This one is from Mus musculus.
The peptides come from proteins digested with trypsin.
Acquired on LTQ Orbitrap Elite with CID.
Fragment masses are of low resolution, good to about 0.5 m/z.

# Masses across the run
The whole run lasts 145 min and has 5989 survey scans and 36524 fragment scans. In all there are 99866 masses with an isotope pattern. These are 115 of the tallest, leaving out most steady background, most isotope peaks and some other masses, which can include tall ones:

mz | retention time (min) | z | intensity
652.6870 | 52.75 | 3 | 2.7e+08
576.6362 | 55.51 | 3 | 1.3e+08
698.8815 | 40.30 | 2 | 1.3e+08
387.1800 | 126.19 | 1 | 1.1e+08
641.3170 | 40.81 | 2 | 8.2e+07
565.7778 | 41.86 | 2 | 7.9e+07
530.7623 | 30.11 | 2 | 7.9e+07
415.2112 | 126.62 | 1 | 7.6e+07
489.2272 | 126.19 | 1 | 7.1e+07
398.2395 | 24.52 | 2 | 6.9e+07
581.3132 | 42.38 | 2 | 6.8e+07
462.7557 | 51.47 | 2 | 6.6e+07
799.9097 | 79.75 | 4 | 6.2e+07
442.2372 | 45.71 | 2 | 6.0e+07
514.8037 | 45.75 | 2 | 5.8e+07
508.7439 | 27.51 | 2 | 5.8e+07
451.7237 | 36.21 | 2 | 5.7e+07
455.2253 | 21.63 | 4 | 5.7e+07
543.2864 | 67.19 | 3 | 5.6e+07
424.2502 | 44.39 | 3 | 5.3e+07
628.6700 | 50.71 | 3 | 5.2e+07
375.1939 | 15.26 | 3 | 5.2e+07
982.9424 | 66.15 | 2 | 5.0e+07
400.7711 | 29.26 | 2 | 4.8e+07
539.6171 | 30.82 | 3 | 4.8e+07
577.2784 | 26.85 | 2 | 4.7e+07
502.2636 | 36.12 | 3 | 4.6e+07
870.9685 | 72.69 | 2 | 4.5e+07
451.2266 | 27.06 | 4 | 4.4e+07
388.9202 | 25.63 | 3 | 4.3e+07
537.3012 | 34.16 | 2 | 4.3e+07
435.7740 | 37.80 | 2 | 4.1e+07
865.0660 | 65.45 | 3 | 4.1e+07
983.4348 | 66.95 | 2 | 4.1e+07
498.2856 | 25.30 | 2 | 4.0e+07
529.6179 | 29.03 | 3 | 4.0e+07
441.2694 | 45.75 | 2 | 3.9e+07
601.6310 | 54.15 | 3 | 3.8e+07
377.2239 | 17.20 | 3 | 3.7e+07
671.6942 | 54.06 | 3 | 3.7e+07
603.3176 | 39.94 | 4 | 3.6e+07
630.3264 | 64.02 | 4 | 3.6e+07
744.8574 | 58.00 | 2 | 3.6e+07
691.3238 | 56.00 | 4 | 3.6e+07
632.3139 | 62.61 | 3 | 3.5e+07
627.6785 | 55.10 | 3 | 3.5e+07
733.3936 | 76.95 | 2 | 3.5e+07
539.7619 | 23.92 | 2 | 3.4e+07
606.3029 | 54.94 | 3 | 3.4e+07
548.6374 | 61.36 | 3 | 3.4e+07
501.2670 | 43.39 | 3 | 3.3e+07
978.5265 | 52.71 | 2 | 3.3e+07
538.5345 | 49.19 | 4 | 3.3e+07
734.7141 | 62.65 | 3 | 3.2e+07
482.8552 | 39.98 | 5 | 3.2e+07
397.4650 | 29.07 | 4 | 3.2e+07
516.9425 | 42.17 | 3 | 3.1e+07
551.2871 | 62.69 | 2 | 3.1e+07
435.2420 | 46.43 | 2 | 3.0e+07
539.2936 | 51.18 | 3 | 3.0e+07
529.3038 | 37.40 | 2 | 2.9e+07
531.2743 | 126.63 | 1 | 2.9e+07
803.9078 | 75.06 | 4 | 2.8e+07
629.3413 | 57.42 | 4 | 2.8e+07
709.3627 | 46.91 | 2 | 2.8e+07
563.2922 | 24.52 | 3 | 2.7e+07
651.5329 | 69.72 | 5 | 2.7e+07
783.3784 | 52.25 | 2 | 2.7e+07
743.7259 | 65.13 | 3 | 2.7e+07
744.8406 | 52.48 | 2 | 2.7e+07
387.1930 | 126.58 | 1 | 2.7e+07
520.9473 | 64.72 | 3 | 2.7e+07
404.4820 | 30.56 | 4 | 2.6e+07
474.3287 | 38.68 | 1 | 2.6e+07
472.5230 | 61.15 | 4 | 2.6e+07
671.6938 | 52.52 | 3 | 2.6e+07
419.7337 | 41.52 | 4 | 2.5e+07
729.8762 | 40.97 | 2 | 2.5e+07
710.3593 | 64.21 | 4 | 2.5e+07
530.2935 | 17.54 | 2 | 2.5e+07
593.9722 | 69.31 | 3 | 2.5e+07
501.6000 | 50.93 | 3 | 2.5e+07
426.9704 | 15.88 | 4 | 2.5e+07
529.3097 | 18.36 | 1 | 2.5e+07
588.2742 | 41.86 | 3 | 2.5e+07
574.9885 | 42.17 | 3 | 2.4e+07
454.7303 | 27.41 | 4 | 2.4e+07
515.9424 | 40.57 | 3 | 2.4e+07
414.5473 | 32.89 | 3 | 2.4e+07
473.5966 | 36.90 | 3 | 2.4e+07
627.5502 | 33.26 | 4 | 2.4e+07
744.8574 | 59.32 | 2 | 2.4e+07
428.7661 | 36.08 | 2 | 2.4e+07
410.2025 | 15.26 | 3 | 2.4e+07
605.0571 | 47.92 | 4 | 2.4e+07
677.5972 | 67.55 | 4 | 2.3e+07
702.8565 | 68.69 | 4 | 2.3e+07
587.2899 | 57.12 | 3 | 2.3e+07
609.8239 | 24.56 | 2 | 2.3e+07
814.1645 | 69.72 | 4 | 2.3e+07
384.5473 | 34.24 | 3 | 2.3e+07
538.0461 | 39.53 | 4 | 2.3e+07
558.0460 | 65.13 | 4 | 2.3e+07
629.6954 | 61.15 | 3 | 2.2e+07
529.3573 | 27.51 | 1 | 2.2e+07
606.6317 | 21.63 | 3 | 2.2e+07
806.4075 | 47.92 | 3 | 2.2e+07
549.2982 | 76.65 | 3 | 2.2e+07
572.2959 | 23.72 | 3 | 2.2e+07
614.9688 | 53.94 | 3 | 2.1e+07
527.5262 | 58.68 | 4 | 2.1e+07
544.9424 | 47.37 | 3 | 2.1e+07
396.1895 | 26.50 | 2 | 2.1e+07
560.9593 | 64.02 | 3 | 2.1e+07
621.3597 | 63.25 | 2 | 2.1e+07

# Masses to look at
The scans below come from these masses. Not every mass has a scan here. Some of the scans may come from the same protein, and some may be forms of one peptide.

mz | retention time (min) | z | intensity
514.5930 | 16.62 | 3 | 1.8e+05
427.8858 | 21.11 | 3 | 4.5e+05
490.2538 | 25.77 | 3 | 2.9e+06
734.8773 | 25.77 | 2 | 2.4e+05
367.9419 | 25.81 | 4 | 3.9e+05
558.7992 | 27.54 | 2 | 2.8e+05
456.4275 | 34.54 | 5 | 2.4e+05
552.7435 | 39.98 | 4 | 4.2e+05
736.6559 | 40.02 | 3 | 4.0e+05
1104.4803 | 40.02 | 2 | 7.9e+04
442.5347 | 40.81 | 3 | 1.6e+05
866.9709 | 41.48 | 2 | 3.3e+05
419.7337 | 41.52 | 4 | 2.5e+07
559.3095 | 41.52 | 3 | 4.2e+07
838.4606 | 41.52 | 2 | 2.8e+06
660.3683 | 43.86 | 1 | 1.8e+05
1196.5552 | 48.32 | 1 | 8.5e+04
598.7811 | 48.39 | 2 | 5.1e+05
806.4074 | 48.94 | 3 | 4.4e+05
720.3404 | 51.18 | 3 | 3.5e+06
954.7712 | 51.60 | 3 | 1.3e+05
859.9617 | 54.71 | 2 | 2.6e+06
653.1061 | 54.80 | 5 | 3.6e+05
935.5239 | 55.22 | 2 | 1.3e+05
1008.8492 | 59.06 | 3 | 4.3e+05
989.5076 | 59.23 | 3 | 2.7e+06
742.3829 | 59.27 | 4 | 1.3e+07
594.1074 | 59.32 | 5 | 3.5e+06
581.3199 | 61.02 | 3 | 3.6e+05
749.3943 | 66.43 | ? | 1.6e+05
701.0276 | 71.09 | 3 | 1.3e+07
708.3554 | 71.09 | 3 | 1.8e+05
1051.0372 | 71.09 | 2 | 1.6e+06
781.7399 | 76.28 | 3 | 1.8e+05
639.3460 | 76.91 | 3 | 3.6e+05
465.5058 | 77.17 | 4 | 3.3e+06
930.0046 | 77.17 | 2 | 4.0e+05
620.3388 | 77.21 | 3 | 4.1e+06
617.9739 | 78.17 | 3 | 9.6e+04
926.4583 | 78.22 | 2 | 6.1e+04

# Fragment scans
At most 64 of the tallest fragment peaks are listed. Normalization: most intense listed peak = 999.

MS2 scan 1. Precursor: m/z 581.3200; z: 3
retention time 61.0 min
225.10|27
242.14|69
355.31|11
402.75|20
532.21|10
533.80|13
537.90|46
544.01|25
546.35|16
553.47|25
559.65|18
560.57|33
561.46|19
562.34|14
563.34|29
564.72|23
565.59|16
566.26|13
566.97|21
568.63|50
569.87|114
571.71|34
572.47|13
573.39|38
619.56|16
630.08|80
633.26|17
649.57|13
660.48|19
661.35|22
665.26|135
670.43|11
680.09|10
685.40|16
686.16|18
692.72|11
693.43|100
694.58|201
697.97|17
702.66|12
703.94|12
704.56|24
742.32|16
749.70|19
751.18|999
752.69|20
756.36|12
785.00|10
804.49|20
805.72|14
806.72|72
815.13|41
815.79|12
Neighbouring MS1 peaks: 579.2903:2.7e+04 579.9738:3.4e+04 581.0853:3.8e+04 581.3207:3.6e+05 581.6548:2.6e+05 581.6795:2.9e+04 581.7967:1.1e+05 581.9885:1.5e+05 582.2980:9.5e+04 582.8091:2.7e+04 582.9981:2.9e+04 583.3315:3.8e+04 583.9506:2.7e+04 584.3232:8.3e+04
Fragment matches: no ion series assigned
Possible identities: no peptide assigned

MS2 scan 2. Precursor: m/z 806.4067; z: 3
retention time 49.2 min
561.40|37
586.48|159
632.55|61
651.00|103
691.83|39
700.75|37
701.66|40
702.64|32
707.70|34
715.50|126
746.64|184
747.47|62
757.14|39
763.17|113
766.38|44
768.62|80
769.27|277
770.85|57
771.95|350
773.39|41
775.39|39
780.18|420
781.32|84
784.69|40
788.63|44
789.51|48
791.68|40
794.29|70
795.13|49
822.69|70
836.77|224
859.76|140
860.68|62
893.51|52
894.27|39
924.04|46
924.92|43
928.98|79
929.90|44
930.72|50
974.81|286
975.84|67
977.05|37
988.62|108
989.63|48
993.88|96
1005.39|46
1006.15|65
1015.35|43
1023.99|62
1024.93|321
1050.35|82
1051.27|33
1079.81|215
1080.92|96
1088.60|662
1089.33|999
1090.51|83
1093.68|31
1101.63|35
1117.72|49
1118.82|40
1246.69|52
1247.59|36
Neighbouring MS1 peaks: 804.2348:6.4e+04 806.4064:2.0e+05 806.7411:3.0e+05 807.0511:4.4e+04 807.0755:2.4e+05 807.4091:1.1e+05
Fragment matches: {"561.40": "y5", "632.55": "y6 +A", "746.64": "y7 +N", "988.62": "y9 +EI", "1117.72": "y10 +E", "1246.69": "y11 +E", "974.81": "y17^2", "1088.60": "y19^2 +EV", "586.48": "b10^2", "651.00": "b11^2 +E", "715.50": "b12^2 +E", "780.18": "b13^2 +E", "836.77": "b14^2 +I", "993.88": "b17^2 +NAE", "1050.35": "b18^2 +L", "1079.81": "y19-H2O^2", "859.76": "y8 or y15^2", "747.47": "y7 13C", "989.63": "y9 13C", "1118.82": "y10 13C", "1247.59": "y11 13C"}
Possible identities: {"IKEVTERAEDEEEINAELTAK": "99%"}

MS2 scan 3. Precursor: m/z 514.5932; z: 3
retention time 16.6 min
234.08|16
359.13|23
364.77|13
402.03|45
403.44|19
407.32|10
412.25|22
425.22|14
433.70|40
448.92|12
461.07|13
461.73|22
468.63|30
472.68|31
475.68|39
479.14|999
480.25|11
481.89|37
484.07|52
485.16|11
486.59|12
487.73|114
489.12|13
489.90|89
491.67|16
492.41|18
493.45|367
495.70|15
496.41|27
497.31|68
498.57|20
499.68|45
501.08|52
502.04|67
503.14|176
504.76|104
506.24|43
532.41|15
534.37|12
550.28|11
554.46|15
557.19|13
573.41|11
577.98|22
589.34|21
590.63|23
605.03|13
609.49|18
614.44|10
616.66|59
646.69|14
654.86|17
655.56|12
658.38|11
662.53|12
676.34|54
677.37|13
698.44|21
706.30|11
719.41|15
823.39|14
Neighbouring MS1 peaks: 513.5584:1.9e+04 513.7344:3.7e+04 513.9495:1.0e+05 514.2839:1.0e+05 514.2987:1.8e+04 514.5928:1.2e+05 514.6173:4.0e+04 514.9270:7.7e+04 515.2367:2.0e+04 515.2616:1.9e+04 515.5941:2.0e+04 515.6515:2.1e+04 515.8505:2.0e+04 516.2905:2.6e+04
Fragment matches: {"475.68": "y4", "590.63": "b4"}
Possible identities: {"[+57.0215]-KKEFEM[+15.9949]SNLQSK": "15%", "KK[+57.0215]EFEM[+15.9949]SNLQSK": "10%", "K[+57.0215]KEFEM[+15.9949]SNLQSK": "10%"}

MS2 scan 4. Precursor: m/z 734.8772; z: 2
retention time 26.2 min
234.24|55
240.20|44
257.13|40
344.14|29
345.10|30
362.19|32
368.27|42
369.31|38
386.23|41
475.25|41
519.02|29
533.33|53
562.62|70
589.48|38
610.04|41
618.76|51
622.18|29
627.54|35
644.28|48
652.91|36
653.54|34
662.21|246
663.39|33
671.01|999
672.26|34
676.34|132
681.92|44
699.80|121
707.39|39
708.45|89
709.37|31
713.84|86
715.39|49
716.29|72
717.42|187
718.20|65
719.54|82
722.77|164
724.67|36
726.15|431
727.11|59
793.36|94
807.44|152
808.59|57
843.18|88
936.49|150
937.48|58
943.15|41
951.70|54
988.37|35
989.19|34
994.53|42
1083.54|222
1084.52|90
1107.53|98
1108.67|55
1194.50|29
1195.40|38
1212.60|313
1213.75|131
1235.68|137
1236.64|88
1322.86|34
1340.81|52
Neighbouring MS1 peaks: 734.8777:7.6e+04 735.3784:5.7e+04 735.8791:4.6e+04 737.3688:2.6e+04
Fragment matches: {"234.24": "y2 +SK", "362.19": "y3 +Q", "475.25": "y4 +L", "589.48": "y5 +N", "676.34": "y6 +S", "807.44": "y7 +M", "936.49": "y8 +E", "1083.54": "y9 +F", "1212.60": "y10 +E", "1340.81": "y11 +K", "671.01": "y11^2", "257.13": "b2 +KK", "386.23": "b3 +E", "533.33": "b4 +F", "793.36": "b6 +EM", "994.53": "b8 +SN", "1107.53": "b9 +L", "1235.68": "b10 +Q", "344.14": "y3-H2O", "1194.50": "y10-H2O", "240.20": "b2-NH3", "368.27": "b3-H2O", "644.28": "b5-H2O", "726.15": "precursor-H2O^2", "808.59": "y7 13C", "937.48": "y8 13C", "1084.52": "y9 13C", "1108.67": "b9 13C", "1213.75": "y10 13C", "1236.64": "b10 13C"}
Possible identities: {"KKEFEMSNLQSK": "99%"}

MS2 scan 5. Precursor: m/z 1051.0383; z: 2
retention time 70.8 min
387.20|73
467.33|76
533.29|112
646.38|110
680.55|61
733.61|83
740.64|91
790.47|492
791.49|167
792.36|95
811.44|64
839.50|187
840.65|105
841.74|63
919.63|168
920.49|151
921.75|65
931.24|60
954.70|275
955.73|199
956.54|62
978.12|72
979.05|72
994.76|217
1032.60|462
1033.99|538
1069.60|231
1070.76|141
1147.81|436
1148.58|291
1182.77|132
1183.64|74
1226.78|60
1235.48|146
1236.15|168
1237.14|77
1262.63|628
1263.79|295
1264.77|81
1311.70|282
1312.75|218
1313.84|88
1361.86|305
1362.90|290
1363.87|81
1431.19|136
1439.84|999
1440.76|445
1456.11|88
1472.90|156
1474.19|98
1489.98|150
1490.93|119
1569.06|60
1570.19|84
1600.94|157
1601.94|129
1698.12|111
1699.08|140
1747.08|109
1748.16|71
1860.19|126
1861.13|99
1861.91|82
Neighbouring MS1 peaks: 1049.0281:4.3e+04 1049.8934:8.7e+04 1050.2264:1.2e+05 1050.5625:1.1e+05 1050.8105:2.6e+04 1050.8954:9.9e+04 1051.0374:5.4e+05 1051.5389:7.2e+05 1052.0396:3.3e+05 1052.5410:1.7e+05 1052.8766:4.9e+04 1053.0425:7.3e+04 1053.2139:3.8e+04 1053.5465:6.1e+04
Fragment matches: {"533.29": "y4", "646.38": "y5 +L", "733.61": "y6 +S", "790.47": "y7 +G", "919.63": "y8 +E", "1032.60": "y9 +L", "1147.81": "y10 +D", "1262.63": "y11 +D", "1361.86": "y12 +V", "1489.98": "y13 +Q", "1747.08": "y15 +EQ", "1860.19": "y16 +L", "994.76": "y17^2 +K", "740.64": "b6", "839.50": "b7 +V", "954.70": "b8 +D", "1069.60": "b9 +D", "1182.77": "b10 +L", "1311.70": "b11 +E", "1569.06": "b14 +GSL", "1698.12": "b15 +E", "978.12": "b17^2 +QE", "387.20": "y3-NH3", "921.75": "y16-H2O^2", "467.33": "b4-NH3", "811.44": "a7", "791.49": "y7 13C", "840.65": "b7 13C", "955.73": "b8 13C", "1070.76": "b9 13C", "1183.64": "b10 13C", "1263.79": "y11 13C", "1312.75": "b11 13C", "1362.90": "y12 13C", "1490.93": "y13 13C", "1699.08": "b15 13C", "1748.16": "y15 13C", "1861.13": "y16 13C"}
Possible identities: {"IKLEQQVDDLEGSLEQEK": "99%"}

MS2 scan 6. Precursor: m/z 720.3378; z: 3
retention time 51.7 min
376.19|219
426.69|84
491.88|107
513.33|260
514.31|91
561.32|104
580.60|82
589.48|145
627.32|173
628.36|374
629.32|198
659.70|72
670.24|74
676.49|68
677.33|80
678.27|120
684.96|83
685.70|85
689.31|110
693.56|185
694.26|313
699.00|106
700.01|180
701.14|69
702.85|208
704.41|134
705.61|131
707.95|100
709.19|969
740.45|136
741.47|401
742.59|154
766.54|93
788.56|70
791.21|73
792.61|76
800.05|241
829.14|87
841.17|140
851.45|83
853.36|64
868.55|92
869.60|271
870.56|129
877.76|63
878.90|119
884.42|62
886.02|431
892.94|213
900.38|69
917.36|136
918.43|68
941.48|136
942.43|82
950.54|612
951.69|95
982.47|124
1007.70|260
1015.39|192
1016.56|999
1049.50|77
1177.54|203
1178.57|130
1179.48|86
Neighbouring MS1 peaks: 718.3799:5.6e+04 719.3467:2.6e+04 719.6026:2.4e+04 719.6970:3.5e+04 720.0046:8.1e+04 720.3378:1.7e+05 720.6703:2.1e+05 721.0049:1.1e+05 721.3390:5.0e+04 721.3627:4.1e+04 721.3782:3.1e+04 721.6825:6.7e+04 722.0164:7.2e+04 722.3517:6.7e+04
Fragment matches: {"376.19": "y3 +SNR", "513.33": "y4 +H", "628.36": "y5 +N[+0.9840]", "741.47": "y6 +L", "869.60": "y7 +Q", "982.47": "y8 +I", "491.88": "y8^2", "800.05": "y13^2", "886.02": "y15^2 +GD", "950.54": "y16^2 +E", "561.32": "b5", "788.56": "b7 +LN", "1177.54": "b10 +EME", "589.48": "b10^2", "766.54": "b13^2 +IQL", "851.45": "y7-H2O", "900.38": "b8-NH3", "514.31": "y4 13C", "629.32": "y5 13C", "742.59": "y6 13C", "870.56": "y7 13C", "1178.57": "b10 13C"}
Possible identities: {"KMEGDLNEMEIQLN[+0.9840]HSNR": "70%", "KMEGDLNEMEIQ[+0.9840]LNHSNR": "10%"}

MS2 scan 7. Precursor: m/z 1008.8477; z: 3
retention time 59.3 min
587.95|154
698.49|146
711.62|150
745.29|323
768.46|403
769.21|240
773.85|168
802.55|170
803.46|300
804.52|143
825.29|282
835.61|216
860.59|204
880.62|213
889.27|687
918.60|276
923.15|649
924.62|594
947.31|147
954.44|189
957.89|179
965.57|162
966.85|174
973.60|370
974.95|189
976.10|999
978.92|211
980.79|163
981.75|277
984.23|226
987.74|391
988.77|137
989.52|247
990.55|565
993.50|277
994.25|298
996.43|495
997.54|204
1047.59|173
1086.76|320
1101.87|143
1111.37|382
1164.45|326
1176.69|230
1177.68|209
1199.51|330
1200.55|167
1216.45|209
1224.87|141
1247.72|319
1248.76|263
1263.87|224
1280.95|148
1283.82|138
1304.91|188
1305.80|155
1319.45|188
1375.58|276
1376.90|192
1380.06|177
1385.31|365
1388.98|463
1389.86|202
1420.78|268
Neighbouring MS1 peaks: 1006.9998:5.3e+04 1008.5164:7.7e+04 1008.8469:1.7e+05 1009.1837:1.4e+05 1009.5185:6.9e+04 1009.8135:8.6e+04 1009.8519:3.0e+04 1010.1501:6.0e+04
Fragment matches: {"803.46": "y7", "918.60": "y8 +D", "1047.59": "y9 +E", "1176.69": "y10 +E", "1247.72": "y11 +A", "1375.58": "y12 +Q", "745.29": "y13^2 +L", "802.55": "y14^2 +D", "1199.51": "y21^2", "1263.87": "y22^2 +E", "923.15": "y24^3 +LQ", "711.62": "b12^2", "769.21": "b13^2 +D", "825.29": "b14^2 +L", "989.52": "b17^2 +QAE", "1111.37": "b19^2 +ED", "1388.98": "b24^2", "880.62": "b15-H2O^2", "804.52": "y7 13C", "1177.68": "y10 13C", "1248.76": "y11 13C"}
Possible identities: {"K[+58.0055]ALQEAHQQTLDDLQAEEDKVNTLTK": "65%"}

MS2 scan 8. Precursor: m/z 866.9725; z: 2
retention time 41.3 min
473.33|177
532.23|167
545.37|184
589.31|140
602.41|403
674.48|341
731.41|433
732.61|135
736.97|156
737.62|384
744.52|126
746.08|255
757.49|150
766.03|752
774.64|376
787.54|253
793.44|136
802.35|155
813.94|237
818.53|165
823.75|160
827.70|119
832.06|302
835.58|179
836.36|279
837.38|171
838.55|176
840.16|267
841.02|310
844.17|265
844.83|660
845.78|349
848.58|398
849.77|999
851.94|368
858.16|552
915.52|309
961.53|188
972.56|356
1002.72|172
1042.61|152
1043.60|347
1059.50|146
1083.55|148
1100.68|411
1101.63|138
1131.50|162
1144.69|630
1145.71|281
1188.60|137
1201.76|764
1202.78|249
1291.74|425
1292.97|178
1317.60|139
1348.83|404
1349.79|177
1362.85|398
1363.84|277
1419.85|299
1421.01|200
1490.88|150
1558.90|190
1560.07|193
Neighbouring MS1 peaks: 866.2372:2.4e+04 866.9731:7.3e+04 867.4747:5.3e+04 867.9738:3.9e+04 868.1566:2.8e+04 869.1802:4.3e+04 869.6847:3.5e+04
Fragment matches: no ion series assigned
Possible identities: none found

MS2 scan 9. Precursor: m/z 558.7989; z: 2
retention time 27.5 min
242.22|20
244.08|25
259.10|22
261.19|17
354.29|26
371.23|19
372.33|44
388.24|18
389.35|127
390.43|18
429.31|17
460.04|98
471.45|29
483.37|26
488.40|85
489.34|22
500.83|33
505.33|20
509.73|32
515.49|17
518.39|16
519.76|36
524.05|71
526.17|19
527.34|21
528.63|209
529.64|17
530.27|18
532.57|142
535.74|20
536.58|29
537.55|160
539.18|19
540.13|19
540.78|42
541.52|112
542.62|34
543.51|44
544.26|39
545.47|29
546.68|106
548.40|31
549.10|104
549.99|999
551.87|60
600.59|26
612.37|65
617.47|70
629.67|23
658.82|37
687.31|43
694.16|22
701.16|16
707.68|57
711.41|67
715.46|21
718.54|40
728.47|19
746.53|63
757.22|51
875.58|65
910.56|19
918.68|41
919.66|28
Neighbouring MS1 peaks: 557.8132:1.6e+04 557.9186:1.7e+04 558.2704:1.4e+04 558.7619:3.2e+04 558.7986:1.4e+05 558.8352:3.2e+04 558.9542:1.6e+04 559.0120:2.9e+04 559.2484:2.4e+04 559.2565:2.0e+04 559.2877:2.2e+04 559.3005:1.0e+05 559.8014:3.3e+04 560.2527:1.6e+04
Fragment matches: {"389.35": "y3 +KAK[+43.0058]", "488.40": "y4 +V", "617.47": "y5 +E", "746.53": "y6 +E", "875.58": "y7 +E", "372.33": "y3-NH3", "471.45": "y4-NH3", "354.29": "b3-NH3", "483.37": "b4-NH3", "612.37": "b5-NH3", "711.41": "b6-NH3", "549.99": "precursor-H2O^2", "390.43": "y3 13C", "489.34": "y4 13C"}
Possible identities: {"QLEEEVKAK[+43.0058]": "65%", "QLEEEVK[+43.0058]AK": "20%"}

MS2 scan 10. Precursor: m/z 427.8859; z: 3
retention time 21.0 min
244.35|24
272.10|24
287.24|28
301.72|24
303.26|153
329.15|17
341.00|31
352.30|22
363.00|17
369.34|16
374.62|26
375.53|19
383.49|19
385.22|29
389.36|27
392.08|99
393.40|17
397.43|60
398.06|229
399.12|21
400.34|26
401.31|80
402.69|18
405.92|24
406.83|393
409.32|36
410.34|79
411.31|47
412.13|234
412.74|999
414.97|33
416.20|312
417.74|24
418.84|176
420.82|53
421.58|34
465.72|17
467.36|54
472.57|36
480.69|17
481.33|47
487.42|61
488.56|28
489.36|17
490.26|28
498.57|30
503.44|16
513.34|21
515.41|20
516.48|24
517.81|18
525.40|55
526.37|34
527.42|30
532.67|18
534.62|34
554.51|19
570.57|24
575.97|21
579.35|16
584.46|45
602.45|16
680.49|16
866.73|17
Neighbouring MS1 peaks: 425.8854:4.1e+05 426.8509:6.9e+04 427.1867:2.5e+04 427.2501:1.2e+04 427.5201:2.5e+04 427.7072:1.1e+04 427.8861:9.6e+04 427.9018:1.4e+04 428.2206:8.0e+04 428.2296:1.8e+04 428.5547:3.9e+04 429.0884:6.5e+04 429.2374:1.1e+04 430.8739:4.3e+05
Fragment matches: {"303.26": "y2 +QR", "416.20": "y3 +I", "487.42": "y4 +A", "301.72": "y5^2 +D", "352.30": "y6^2 +T", "287.24": "b2 +[+57.0215]-TK", "398.06": "b6^2"}
Possible identities: {"[+57.0215]-TKYETDAIQR": "40%", "TK[+57.0215]YETDAIQR": "30%", "TKYE[+57.0215]TDAIQR": "5%"}

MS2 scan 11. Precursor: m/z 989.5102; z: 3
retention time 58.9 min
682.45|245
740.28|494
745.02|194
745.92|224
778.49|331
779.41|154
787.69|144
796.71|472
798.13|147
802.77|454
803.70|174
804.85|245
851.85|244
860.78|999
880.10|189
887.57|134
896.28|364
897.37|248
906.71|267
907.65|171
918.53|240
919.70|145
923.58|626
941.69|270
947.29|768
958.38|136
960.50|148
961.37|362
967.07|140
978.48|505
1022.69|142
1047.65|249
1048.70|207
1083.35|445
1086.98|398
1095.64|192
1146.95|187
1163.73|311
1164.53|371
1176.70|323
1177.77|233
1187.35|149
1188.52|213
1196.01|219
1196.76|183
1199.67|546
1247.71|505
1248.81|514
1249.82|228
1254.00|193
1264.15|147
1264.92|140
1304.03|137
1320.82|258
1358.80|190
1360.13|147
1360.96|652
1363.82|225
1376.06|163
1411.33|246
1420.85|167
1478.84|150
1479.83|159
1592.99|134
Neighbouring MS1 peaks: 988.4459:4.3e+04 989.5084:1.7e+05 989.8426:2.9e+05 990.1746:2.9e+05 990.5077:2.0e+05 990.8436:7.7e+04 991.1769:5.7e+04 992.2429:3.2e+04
Fragment matches: {"918.53": "y8", "1047.65": "y9 +E", "1176.70": "y10 +E", "1247.71": "y11 +A", "745.02": "y13^2 +LQ", "802.77": "y14^2 +D", "967.07": "y17^2 +TLD", "1163.73": "y20^2 +HQQ", "923.58": "y24^3", "778.49": "b7", "1248.81": "b11", "1363.82": "b12 +D", "682.45": "b12^2", "1478.84": "b13 +D", "740.28": "b13^2", "796.71": "b14^2 +L", "860.78": "b15^2 +Q", "896.28": "b16^2 +A", "960.50": "b17^2 +E", "1146.95": "b20^2 +EDK", "798.13": "b21^3 +V", "1304.03": "b23^2 +NT", "1360.13": "b24^2 +L", "1358.80": "y12-NH3", "787.69": "b14-H2O^2", "1187.35": "b21-H2O^2", "779.41": "b7 13C", "919.70": "y8 13C", "1048.70": "y9 13C", "1177.77": "y10 13C", "1249.82": "b11 13C", "1479.83": "b13 13C"}
Possible identities: {"KALQEAHQQTLDDLQAEEDKVNTLTK": "99%"}

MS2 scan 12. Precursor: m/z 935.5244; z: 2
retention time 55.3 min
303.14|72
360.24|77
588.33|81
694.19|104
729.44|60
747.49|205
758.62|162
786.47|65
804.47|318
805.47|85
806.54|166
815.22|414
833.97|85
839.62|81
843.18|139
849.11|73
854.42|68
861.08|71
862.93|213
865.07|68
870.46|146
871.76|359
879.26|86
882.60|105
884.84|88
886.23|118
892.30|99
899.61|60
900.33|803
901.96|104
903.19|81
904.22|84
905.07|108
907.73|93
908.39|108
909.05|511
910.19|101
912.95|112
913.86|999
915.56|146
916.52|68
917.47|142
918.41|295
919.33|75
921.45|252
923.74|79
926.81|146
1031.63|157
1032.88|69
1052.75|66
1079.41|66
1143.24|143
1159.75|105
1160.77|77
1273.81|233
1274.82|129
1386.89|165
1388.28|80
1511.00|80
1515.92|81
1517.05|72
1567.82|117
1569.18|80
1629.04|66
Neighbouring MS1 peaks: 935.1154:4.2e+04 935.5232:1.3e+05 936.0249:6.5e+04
Fragment matches: {"303.14": "y2 +RK", "588.33": "y4 +ID[+57.0215]", "804.47": "y6 +SE", "1031.63": "y8 +VK", "1159.75": "y9 +Q", "1273.81": "y10 +N", "1386.89": "y11 +L", "1515.92": "y12 +E", "758.62": "y12^2", "1629.04": "y13 +L", "815.22": "y13^2", "879.26": "y14^2 +Q", "839.62": "b7", "1567.82": "b13", "786.47": "y6-H2O", "915.56": "y7-NH3", "921.45": "b8-NH3", "694.19": "y11^2 or b6-NH3", "926.81": "precursor-H2O^2", "805.47": "y6 13C", "916.52": "y7-NH3 13C", "1160.77": "y9 13C", "1274.82": "y10 13C", "1517.05": "y12 13C"}
Possible identities: {"IQLELNQVKSEID[+57.0215]RK": "30%", "IQLELNQVKSEIDRK[+57.0215]": "20%", "IQLELNQVK[+57.0215]SEIDRK": "15%", "IQLELNQVKSE[+57.0215]IDRK": "5%"}

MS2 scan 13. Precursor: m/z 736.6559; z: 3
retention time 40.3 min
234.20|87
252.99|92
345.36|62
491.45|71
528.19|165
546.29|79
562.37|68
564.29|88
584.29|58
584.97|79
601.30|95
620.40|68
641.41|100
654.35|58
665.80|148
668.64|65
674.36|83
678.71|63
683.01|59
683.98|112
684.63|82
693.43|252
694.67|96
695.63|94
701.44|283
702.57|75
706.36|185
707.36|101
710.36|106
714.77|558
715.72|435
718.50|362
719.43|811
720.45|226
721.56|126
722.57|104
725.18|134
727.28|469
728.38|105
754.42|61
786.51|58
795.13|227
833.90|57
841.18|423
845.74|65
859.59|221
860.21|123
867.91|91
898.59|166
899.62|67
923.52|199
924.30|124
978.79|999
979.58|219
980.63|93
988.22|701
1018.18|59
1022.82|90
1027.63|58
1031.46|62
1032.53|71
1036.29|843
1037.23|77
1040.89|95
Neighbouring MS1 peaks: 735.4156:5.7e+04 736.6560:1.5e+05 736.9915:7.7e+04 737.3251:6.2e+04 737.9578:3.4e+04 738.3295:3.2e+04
Fragment matches: {"234.20": "y2 +SK", "491.45": "y4 +QE", "620.40": "y5 +E", "841.18": "y13^2", "898.59": "y14^2 +D", "978.79": "y15^2 +C[+57.0215]", "1036.29": "y16^2 +D", "252.99": "b2 +HD", "528.19": "b4 +C[+57.0215]D", "754.42": "b6 +LL", "584.29": "b9^2 +REQ", "665.80": "b10^2 +Y", "795.13": "b12^2 +EE", "859.59": "b13^2 +E", "923.52": "b14^2 +Q", "988.22": "b15^2 +E", "1031.46": "b16^2 +S"}
Possible identities: {"HDC[+57.0215]DLLREQYEEEQESK": "99%"}

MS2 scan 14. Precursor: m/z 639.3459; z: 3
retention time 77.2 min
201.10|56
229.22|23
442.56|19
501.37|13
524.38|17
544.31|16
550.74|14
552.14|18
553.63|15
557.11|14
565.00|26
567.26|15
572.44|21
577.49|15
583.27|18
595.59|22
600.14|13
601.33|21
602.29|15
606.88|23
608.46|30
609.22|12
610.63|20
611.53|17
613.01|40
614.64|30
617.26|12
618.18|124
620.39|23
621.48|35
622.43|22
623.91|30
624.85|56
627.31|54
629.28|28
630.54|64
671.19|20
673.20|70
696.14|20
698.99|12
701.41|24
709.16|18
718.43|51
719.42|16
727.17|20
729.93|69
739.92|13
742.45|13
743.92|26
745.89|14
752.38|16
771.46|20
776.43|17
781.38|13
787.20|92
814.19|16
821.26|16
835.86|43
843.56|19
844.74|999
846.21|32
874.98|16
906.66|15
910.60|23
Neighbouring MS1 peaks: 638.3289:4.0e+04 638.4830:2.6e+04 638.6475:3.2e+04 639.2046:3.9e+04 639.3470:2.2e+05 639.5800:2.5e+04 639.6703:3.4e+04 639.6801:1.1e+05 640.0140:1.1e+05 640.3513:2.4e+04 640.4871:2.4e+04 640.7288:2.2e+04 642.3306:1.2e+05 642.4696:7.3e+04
Fragment matches: {"608.46": "y10^2", "787.20": "y13^2 +DLE", "844.74": "y14^2 +D", "229.22": "b2 +DI", "701.41": "b6", "201.10": "a2"}
Possible identities: {"DIDDLELTLAKVEK[+57.0215]EK": "30%", "DIDDLELTLAK[+57.0215]VEKEK": "25%", "DIDDLELTLAKVE[+57.0215]KEK": "10%", "DIDDLELTLAKVEKE[+57.0215]K": "5%"}

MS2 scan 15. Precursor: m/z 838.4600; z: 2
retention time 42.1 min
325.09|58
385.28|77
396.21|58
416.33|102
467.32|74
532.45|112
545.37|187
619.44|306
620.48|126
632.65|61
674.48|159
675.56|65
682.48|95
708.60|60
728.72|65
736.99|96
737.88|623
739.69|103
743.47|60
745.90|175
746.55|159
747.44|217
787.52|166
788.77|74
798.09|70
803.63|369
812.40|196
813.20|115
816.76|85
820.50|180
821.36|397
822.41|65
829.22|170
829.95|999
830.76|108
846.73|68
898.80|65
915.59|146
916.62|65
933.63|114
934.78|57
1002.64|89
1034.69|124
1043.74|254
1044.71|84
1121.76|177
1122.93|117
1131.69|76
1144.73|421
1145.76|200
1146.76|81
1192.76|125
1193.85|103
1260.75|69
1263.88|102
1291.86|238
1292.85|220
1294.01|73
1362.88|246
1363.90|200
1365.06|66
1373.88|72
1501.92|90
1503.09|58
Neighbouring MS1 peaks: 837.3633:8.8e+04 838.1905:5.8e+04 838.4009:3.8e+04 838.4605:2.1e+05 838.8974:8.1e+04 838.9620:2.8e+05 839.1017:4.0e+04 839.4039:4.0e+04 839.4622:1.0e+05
Fragment matches: {"416.33": "y3 +LKR", "545.37": "y4 +E", "674.48": "y5 +E", "787.52": "y6 +I", "915.59": "y7 +Q", "1043.74": "y8 +Q", "1144.73": "y9 +T", "1291.86": "y10 +F", "1362.88": "y11 +A", "745.90": "y12^2 +Q", "385.28": "b4", "532.45": "b5 +F", "1002.64": "b9", "1131.69": "b10 +E", "1260.75": "b11 +E", "1373.88": "b12 +L", "1501.92": "b13 +K", "736.99": "y12-H2O^2", "743.47": "b7-H2O", "829.95": "precursor-H2O^2", "675.56": "y5 13C", "916.62": "y7 13C", "1044.71": "y8 13C", "1145.76": "y9 13C", "1292.85": "y10 13C", "1363.90": "y11 13C", "1503.09": "b13 13C"}
Possible identities: {"GKQAFTQQIEELKR": "99%"}

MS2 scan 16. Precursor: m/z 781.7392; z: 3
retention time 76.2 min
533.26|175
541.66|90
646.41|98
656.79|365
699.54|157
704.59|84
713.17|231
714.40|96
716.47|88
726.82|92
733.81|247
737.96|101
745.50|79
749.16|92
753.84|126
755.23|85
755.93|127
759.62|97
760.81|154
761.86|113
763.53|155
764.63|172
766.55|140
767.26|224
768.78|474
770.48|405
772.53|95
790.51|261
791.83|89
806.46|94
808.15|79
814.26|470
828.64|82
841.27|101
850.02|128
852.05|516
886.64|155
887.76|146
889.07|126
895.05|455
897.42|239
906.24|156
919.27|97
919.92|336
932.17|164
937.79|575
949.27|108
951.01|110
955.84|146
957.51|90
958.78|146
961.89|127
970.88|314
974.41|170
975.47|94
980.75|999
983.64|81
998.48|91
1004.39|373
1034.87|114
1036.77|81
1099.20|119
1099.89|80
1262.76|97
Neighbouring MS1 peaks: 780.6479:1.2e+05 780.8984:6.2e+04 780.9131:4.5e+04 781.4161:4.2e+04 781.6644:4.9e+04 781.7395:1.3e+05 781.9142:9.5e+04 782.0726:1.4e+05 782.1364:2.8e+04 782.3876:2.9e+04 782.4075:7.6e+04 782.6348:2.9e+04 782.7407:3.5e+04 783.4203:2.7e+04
Compared with scan 5, the neutral mass is about 242.13 Da heavier. Recurring here: that scan's y5, y7, y8 and y11. Shifted by that mass, divided by the ion's charge: scan 5's b17^2 to 1099.20 (b19^2 here).
Fragment matches: {"646.41": "y5", "790.51": "y7 +GS", "919.92": "y8 +E", "1262.76": "y11 +DDL", "745.50": "y13^2 +QV", "726.82": "b6", "541.66": "b9^2 +QQV", "656.79": "b11^2 +DD", "713.17": "b12^2 +L", "906.24": "b16^2", "970.88": "b17^2 +E", "1034.87": "b18^2 +Q", "1099.20": "b19^2 +E", "768.78": "b13-H2O^2"}
Possible identities: {"[+43.0058]-AKIKLEQQVDDLEGSLEQEK": "70%", "AKIK[+43.0058]LEQQVDDLEGSLEQEK": "10%", "AK[+43.0058]IKLEQQVDDLEGSLEQEK": "5%"}

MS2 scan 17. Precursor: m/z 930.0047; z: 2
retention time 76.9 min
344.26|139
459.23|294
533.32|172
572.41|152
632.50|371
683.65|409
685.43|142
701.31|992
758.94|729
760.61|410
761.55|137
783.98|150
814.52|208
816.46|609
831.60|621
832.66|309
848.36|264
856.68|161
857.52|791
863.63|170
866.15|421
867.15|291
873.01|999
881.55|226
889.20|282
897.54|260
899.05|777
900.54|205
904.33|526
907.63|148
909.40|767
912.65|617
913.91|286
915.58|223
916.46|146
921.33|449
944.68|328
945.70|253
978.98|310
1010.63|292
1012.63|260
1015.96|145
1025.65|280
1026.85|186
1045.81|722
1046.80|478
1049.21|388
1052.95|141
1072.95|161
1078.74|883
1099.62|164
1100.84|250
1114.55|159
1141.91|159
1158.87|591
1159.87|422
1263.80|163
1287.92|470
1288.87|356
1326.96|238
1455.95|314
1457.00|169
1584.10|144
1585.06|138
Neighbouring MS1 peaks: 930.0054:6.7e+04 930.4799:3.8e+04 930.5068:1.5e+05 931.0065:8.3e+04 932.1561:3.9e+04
Fragment matches: {"533.32": "y4", "632.50": "y5 +V", "760.61": "y6 +K", "831.60": "y7 +A", "944.68": "y8 +L", "1045.81": "y9 +T", "1158.87": "y10 +L", "1287.92": "y11 +E", "344.26": "b3 +DID", "459.23": "b4 +D", "572.41": "b5 +L", "814.52": "b7 +EL", "915.58": "b8 +T", "1099.62": "b10 +LA", "1326.96": "b12 +KV", "1455.95": "b13 +E", "1584.10": "b14 +K", "1141.91": "y10-NH3", "863.63": "y15-H2O^2", "897.54": "b8-H2O", "1010.63": "b9-H2O", "701.31": "b6 or y12^2", "921.33": "precursor-H2O^2", "761.55": "y6 13C", "832.66": "y7 13C", "916.46": "b8 13C", "945.70": "y8 13C", "1046.80": "y9 13C", "1159.87": "y10 13C", "1288.87": "y11 13C", "1457.00": "b13 13C", "1585.06": "b14 13C"}
Possible identities: {"DIDDLELTLAKVEKEK": "99%"}

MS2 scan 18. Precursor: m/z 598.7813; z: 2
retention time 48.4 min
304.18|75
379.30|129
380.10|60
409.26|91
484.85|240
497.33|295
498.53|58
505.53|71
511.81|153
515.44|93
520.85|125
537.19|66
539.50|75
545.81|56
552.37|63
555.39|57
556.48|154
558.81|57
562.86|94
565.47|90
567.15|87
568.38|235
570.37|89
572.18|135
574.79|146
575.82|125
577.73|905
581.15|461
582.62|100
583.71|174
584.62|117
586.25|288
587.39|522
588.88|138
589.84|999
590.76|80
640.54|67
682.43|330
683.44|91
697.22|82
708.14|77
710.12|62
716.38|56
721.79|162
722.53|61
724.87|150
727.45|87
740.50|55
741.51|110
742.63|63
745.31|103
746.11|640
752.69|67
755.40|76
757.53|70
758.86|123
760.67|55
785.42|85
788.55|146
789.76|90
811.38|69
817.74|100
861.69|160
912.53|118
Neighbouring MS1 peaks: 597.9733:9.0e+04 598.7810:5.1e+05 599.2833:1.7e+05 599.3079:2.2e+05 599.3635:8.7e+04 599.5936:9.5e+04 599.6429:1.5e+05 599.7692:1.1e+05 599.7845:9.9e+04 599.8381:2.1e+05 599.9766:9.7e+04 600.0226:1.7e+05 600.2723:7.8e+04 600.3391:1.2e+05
Fragment matches: {"409.26": "y3 +FSR", "682.43": "y6 +SGE", "811.38": "y7 +E", "912.53": "y8 +T", "520.85": "y9^2 +Q", "515.44": "b4", "788.55": "b7 +SGE", "497.33": "b4-H2O", "589.84": "precursor-H2O^2", "498.53": "b4-H2O 13C", "683.44": "y6 13C"}
Possible identities: {"[+43.0058]-LQTESGEFSR": "90%"}

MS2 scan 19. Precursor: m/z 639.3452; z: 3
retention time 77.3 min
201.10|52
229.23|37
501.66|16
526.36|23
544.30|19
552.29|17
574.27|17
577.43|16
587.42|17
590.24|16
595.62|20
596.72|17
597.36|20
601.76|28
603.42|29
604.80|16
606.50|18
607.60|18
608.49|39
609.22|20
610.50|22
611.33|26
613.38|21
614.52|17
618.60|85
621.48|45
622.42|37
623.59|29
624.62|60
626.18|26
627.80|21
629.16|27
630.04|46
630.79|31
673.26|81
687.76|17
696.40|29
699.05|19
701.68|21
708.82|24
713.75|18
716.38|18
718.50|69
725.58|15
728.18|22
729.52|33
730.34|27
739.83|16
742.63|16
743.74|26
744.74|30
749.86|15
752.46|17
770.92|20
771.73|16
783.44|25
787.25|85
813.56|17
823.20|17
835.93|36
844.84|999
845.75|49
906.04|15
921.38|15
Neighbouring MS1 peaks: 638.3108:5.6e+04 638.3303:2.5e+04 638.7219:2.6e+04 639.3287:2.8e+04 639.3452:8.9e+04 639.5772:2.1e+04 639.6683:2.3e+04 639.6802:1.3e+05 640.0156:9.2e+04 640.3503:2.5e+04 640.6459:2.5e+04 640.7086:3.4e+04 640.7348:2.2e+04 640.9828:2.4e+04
Fragment matches: {"608.49": "y10^2", "729.52": "y12^2 +LE", "787.25": "y13^2 +D", "844.84": "y14^2 +D", "229.23": "b2 +DI", "201.10": "a2", "673.26": "y11^2 or a6"}
Possible identities: {"DIDDLELTLAKVEK[+57.0215]EK": "40%", "DIDDLELTLAKVEKE[+57.0215]K": "15%", "DIDDLELTLAKVE[+57.0215]KEK": "10%", "DIDDLELTLAK[+57.0215]VEKEK": "5%"}

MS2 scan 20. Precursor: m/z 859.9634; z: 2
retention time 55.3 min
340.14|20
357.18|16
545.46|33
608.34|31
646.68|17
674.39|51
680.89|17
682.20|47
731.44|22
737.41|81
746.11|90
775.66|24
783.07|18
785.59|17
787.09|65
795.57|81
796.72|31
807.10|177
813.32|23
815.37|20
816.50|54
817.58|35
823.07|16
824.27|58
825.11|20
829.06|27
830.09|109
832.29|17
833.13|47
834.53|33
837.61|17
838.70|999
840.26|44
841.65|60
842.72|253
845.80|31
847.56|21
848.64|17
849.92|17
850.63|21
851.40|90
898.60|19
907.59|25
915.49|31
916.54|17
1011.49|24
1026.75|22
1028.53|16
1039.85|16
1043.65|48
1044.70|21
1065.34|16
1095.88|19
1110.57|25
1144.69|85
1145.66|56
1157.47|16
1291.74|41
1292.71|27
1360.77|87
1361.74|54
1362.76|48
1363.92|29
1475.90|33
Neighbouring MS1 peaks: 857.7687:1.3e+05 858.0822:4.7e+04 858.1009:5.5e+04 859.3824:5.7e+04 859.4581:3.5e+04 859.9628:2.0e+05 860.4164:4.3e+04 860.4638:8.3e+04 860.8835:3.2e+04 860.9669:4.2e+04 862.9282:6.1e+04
Against scan 15, the neutral mass is about 43.01 Da heavier. The peaks in common include that scan's y4, y5, y8, y9, y10 and y12^2.
Fragment matches: {"545.46": "y4", "674.39": "y5 +E", "1043.65": "y8 +QQI", "1144.69": "y9 +T", "1291.74": "y10 +F", "746.11": "y12^2 +QA", "357.18": "b3 +[+43.0058]-GKQ", "340.14": "b3-NH3", "1028.53": "b9-NH3", "1044.70": "y8 13C", "1145.66": "y9 13C", "1292.71": "y10 13C"}
Possible identities: {"[+43.0058]-GKQAFTQQIEELKR": "75%", "GK[+43.0058]QAFTQQIEELKR": "10%"}

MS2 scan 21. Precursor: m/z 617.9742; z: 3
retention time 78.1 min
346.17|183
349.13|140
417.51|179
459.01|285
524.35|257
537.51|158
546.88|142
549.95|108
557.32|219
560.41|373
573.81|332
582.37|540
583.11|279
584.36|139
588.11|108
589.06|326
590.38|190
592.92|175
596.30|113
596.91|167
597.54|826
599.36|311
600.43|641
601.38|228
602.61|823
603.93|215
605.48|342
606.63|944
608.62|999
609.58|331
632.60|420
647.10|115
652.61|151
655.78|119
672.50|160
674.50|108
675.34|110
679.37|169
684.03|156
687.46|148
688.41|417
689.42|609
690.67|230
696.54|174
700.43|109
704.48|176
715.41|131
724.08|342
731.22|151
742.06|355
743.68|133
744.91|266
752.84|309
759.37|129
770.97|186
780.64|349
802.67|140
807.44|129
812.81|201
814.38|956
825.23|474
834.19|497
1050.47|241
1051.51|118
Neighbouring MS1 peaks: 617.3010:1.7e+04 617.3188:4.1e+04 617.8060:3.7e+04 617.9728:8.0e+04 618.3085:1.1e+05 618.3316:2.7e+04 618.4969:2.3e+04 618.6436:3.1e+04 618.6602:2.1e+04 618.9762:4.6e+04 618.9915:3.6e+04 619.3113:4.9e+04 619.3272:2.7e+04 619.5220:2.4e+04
Fragment matches: {"346.17": "y2 +K[+43.0058]R", "560.41": "y4 +TL", "689.42": "y5 +E", "802.67": "y6 +L", "752.84": "y12^2", "834.19": "y13^2 +Y", "349.13": "b3 +NAY", "807.44": "b7", "1050.47": "b9 +DQ", "582.37": "b10^2 +L", "647.10": "b11^2 +E", "1051.51": "b9 13C"}
Possible identities: {"NAYEESLDQLETLK[+43.0058]R": "90%"}

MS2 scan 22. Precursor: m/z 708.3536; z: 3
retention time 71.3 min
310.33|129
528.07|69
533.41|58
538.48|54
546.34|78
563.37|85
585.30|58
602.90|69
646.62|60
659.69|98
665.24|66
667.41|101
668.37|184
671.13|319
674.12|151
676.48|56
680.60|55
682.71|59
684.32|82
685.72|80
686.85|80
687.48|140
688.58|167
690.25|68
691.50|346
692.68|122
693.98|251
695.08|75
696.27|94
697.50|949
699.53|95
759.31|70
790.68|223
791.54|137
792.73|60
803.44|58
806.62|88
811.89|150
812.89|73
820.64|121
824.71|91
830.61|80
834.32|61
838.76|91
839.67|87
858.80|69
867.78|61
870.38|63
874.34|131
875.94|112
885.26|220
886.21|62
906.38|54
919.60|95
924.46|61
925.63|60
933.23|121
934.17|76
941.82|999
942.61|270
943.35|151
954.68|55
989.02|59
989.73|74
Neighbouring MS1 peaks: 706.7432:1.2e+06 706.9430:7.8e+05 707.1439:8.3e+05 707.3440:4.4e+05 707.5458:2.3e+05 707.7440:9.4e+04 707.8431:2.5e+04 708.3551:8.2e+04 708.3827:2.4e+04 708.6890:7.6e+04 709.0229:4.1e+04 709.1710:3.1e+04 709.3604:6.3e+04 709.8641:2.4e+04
Fragment matches: no ion series assigned
Possible identities: no confident match

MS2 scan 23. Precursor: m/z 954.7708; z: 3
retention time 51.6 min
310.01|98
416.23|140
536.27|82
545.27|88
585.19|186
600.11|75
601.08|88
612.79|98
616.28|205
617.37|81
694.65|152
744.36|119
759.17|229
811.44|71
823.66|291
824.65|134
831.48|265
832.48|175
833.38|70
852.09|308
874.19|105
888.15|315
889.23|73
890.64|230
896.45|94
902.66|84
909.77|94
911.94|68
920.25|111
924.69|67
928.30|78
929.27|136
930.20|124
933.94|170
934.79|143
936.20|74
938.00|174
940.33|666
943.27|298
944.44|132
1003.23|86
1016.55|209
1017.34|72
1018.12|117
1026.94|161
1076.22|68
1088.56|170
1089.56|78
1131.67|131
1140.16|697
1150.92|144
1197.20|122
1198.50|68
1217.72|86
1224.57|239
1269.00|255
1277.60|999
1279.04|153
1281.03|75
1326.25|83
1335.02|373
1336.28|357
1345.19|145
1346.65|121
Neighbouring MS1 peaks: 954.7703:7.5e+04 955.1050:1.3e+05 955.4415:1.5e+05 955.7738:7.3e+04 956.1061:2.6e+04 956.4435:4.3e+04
Fragment matches: {"416.23": "y3 +LQR", "545.27": "y4 +E", "616.28": "y5 +A", "744.36": "y6 +K", "831.48": "y7 +S", "1088.56": "y9 +QE", "1217.72": "y10 +E", "1346.65": "y11 +E", "1026.94": "y16^2", "1197.20": "y19^2 +DLL", "852.09": "y20^3 +C[+57.0215]", "1335.02": "y21^2 +D", "310.01": "b2 +[+57.0215]-HD", "585.19": "b4 +C[+57.0215]D", "811.44": "b6 +LL", "1224.57": "b9 +REQ", "612.79": "b9^2", "759.17": "b11^2 +YE", "823.66": "b12^2 +E", "888.15": "b13^2 +E", "1016.55": "b15^2 +QE", "1281.03": "b20^2", "617.37": "y5 13C", "832.48": "y7 13C", "1089.56": "y9 13C"}
Possible identities: {"[+57.0215]-HDC[+57.0215]DLLREQYEEEQESKAELQR": "60%", "H[+57.0215]DC[+57.0215]DLLREQYEEEQESKAELQR": "25%"}

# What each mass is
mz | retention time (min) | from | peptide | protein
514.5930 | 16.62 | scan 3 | [+57.0215]-KKEFEM[+15.9949]SNLQSK (only a guess) | Myh2 (or a close relative), if the peptide is right
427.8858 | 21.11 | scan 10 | [+57.0215]-TKYETDAIQR (only a guess) | Myh2 (or a close relative), if the peptide is right
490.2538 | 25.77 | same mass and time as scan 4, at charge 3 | KKEFEMSNLQSK | Myh2 (or a close relative)
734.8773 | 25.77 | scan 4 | KKEFEMSNLQSK | Myh2 (or a close relative)
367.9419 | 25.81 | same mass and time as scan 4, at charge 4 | KKEFEMSNLQSK | Myh2 (or a close relative)
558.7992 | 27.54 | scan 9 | QLEEEVKAK[+43.0058] (site uncertain) | Myh2 (or a close relative)
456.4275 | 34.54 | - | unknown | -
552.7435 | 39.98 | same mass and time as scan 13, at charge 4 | HDC[+57.0215]DLLREQYEEEQESK | Myh2
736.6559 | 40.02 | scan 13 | HDC[+57.0215]DLLREQYEEEQESK | Myh2
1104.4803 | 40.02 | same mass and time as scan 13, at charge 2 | HDC[+57.0215]DLLREQYEEEQESK | Myh2
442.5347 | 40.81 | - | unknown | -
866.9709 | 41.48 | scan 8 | unknown | -
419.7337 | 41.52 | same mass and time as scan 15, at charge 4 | GKQAFTQQIEELKR | Myh2 (or a close relative)
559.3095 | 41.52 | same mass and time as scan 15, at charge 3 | GKQAFTQQIEELKR | Myh2 (or a close relative)
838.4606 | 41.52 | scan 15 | GKQAFTQQIEELKR | Myh2 (or a close relative)
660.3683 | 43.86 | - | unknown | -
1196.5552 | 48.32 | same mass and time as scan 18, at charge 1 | [+43.0058]-LQTESGEFSR | Myh2
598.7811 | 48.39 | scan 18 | [+43.0058]-LQTESGEFSR | Myh2
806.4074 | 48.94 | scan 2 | IKEVTERAEDEEEINAELTAK | Myh2 (or a close relative)
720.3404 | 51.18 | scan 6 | KMEGDLNEMEIQLN[+0.9840]HSNR (uncertain) | Myh2 (or a close relative), if the peptide is right
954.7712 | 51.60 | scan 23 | [+57.0215]-HDC[+57.0215]DLLREQYEEEQESKAELQR (site uncertain) | Myh2
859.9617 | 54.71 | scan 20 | [+43.0058]-GKQAFTQQIEELKR (site uncertain) | Myh2 (or a close relative)
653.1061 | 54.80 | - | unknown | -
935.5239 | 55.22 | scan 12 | IQLELNQVKSEID[+57.0215]RK (only a guess) | Myh2 (or a close relative), if the peptide is right
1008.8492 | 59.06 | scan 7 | K[+58.0055]ALQEAHQQTLDDLQAEEDKVNTLTK (uncertain) | Myh2 (or a close relative), if the peptide is right
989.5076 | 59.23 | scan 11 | KALQEAHQQTLDDLQAEEDKVNTLTK | Myh2 (or a close relative)
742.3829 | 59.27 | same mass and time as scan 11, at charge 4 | KALQEAHQQTLDDLQAEEDKVNTLTK | Myh2 (or a close relative)
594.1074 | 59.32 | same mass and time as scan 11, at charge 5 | KALQEAHQQTLDDLQAEEDKVNTLTK | Myh2 (or a close relative)
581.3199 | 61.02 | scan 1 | unknown | -
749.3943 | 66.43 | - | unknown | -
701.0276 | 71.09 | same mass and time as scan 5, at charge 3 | IKLEQQVDDLEGSLEQEK | Myh2 (or a close relative)
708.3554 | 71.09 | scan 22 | unknown | -
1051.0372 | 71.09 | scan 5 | IKLEQQVDDLEGSLEQEK | Myh2 (or a close relative)
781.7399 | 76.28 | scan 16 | [+43.0058]-AKIKLEQQVDDLEGSLEQEK (site uncertain) | Myh2 (or a close relative)
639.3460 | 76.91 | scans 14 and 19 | DIDDLELTLAKVEK[+57.0215]EK (only a guess) | Myh2 (or a close relative), if the peptide is right
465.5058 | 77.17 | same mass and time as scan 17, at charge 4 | DIDDLELTLAKVEKEK | Myh2 (or a close relative)
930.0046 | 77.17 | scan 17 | DIDDLELTLAKVEKEK | Myh2 (or a close relative)
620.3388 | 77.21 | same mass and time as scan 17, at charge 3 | DIDDLELTLAKVEKEK | Myh2 (or a close relative)
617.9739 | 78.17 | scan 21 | NAYEESLDQLETLK[+43.0058]R | Myh2 (or a close relative)
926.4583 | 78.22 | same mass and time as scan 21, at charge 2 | NAYEESLDQLETLK[+43.0058]R | Myh2 (or a close relative)

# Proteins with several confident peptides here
- Scans 2, 4, 5, 9, 11, 13, 15, 16, 17, 18, 20, 21 and 23: 12 peptides of Myosin-2 (Myh2, G3UW82). These scans cover residues 926-946, 960-975, 1004-1049, 1089-1100, 1287-1296, 1311-1333, 1345-1366 and 1493-1507 of its 1942 residues. 9 of the peptides could also come from a close relative. Scans 3, 6, 7, 10, 12, 14 and 19 may belong here too.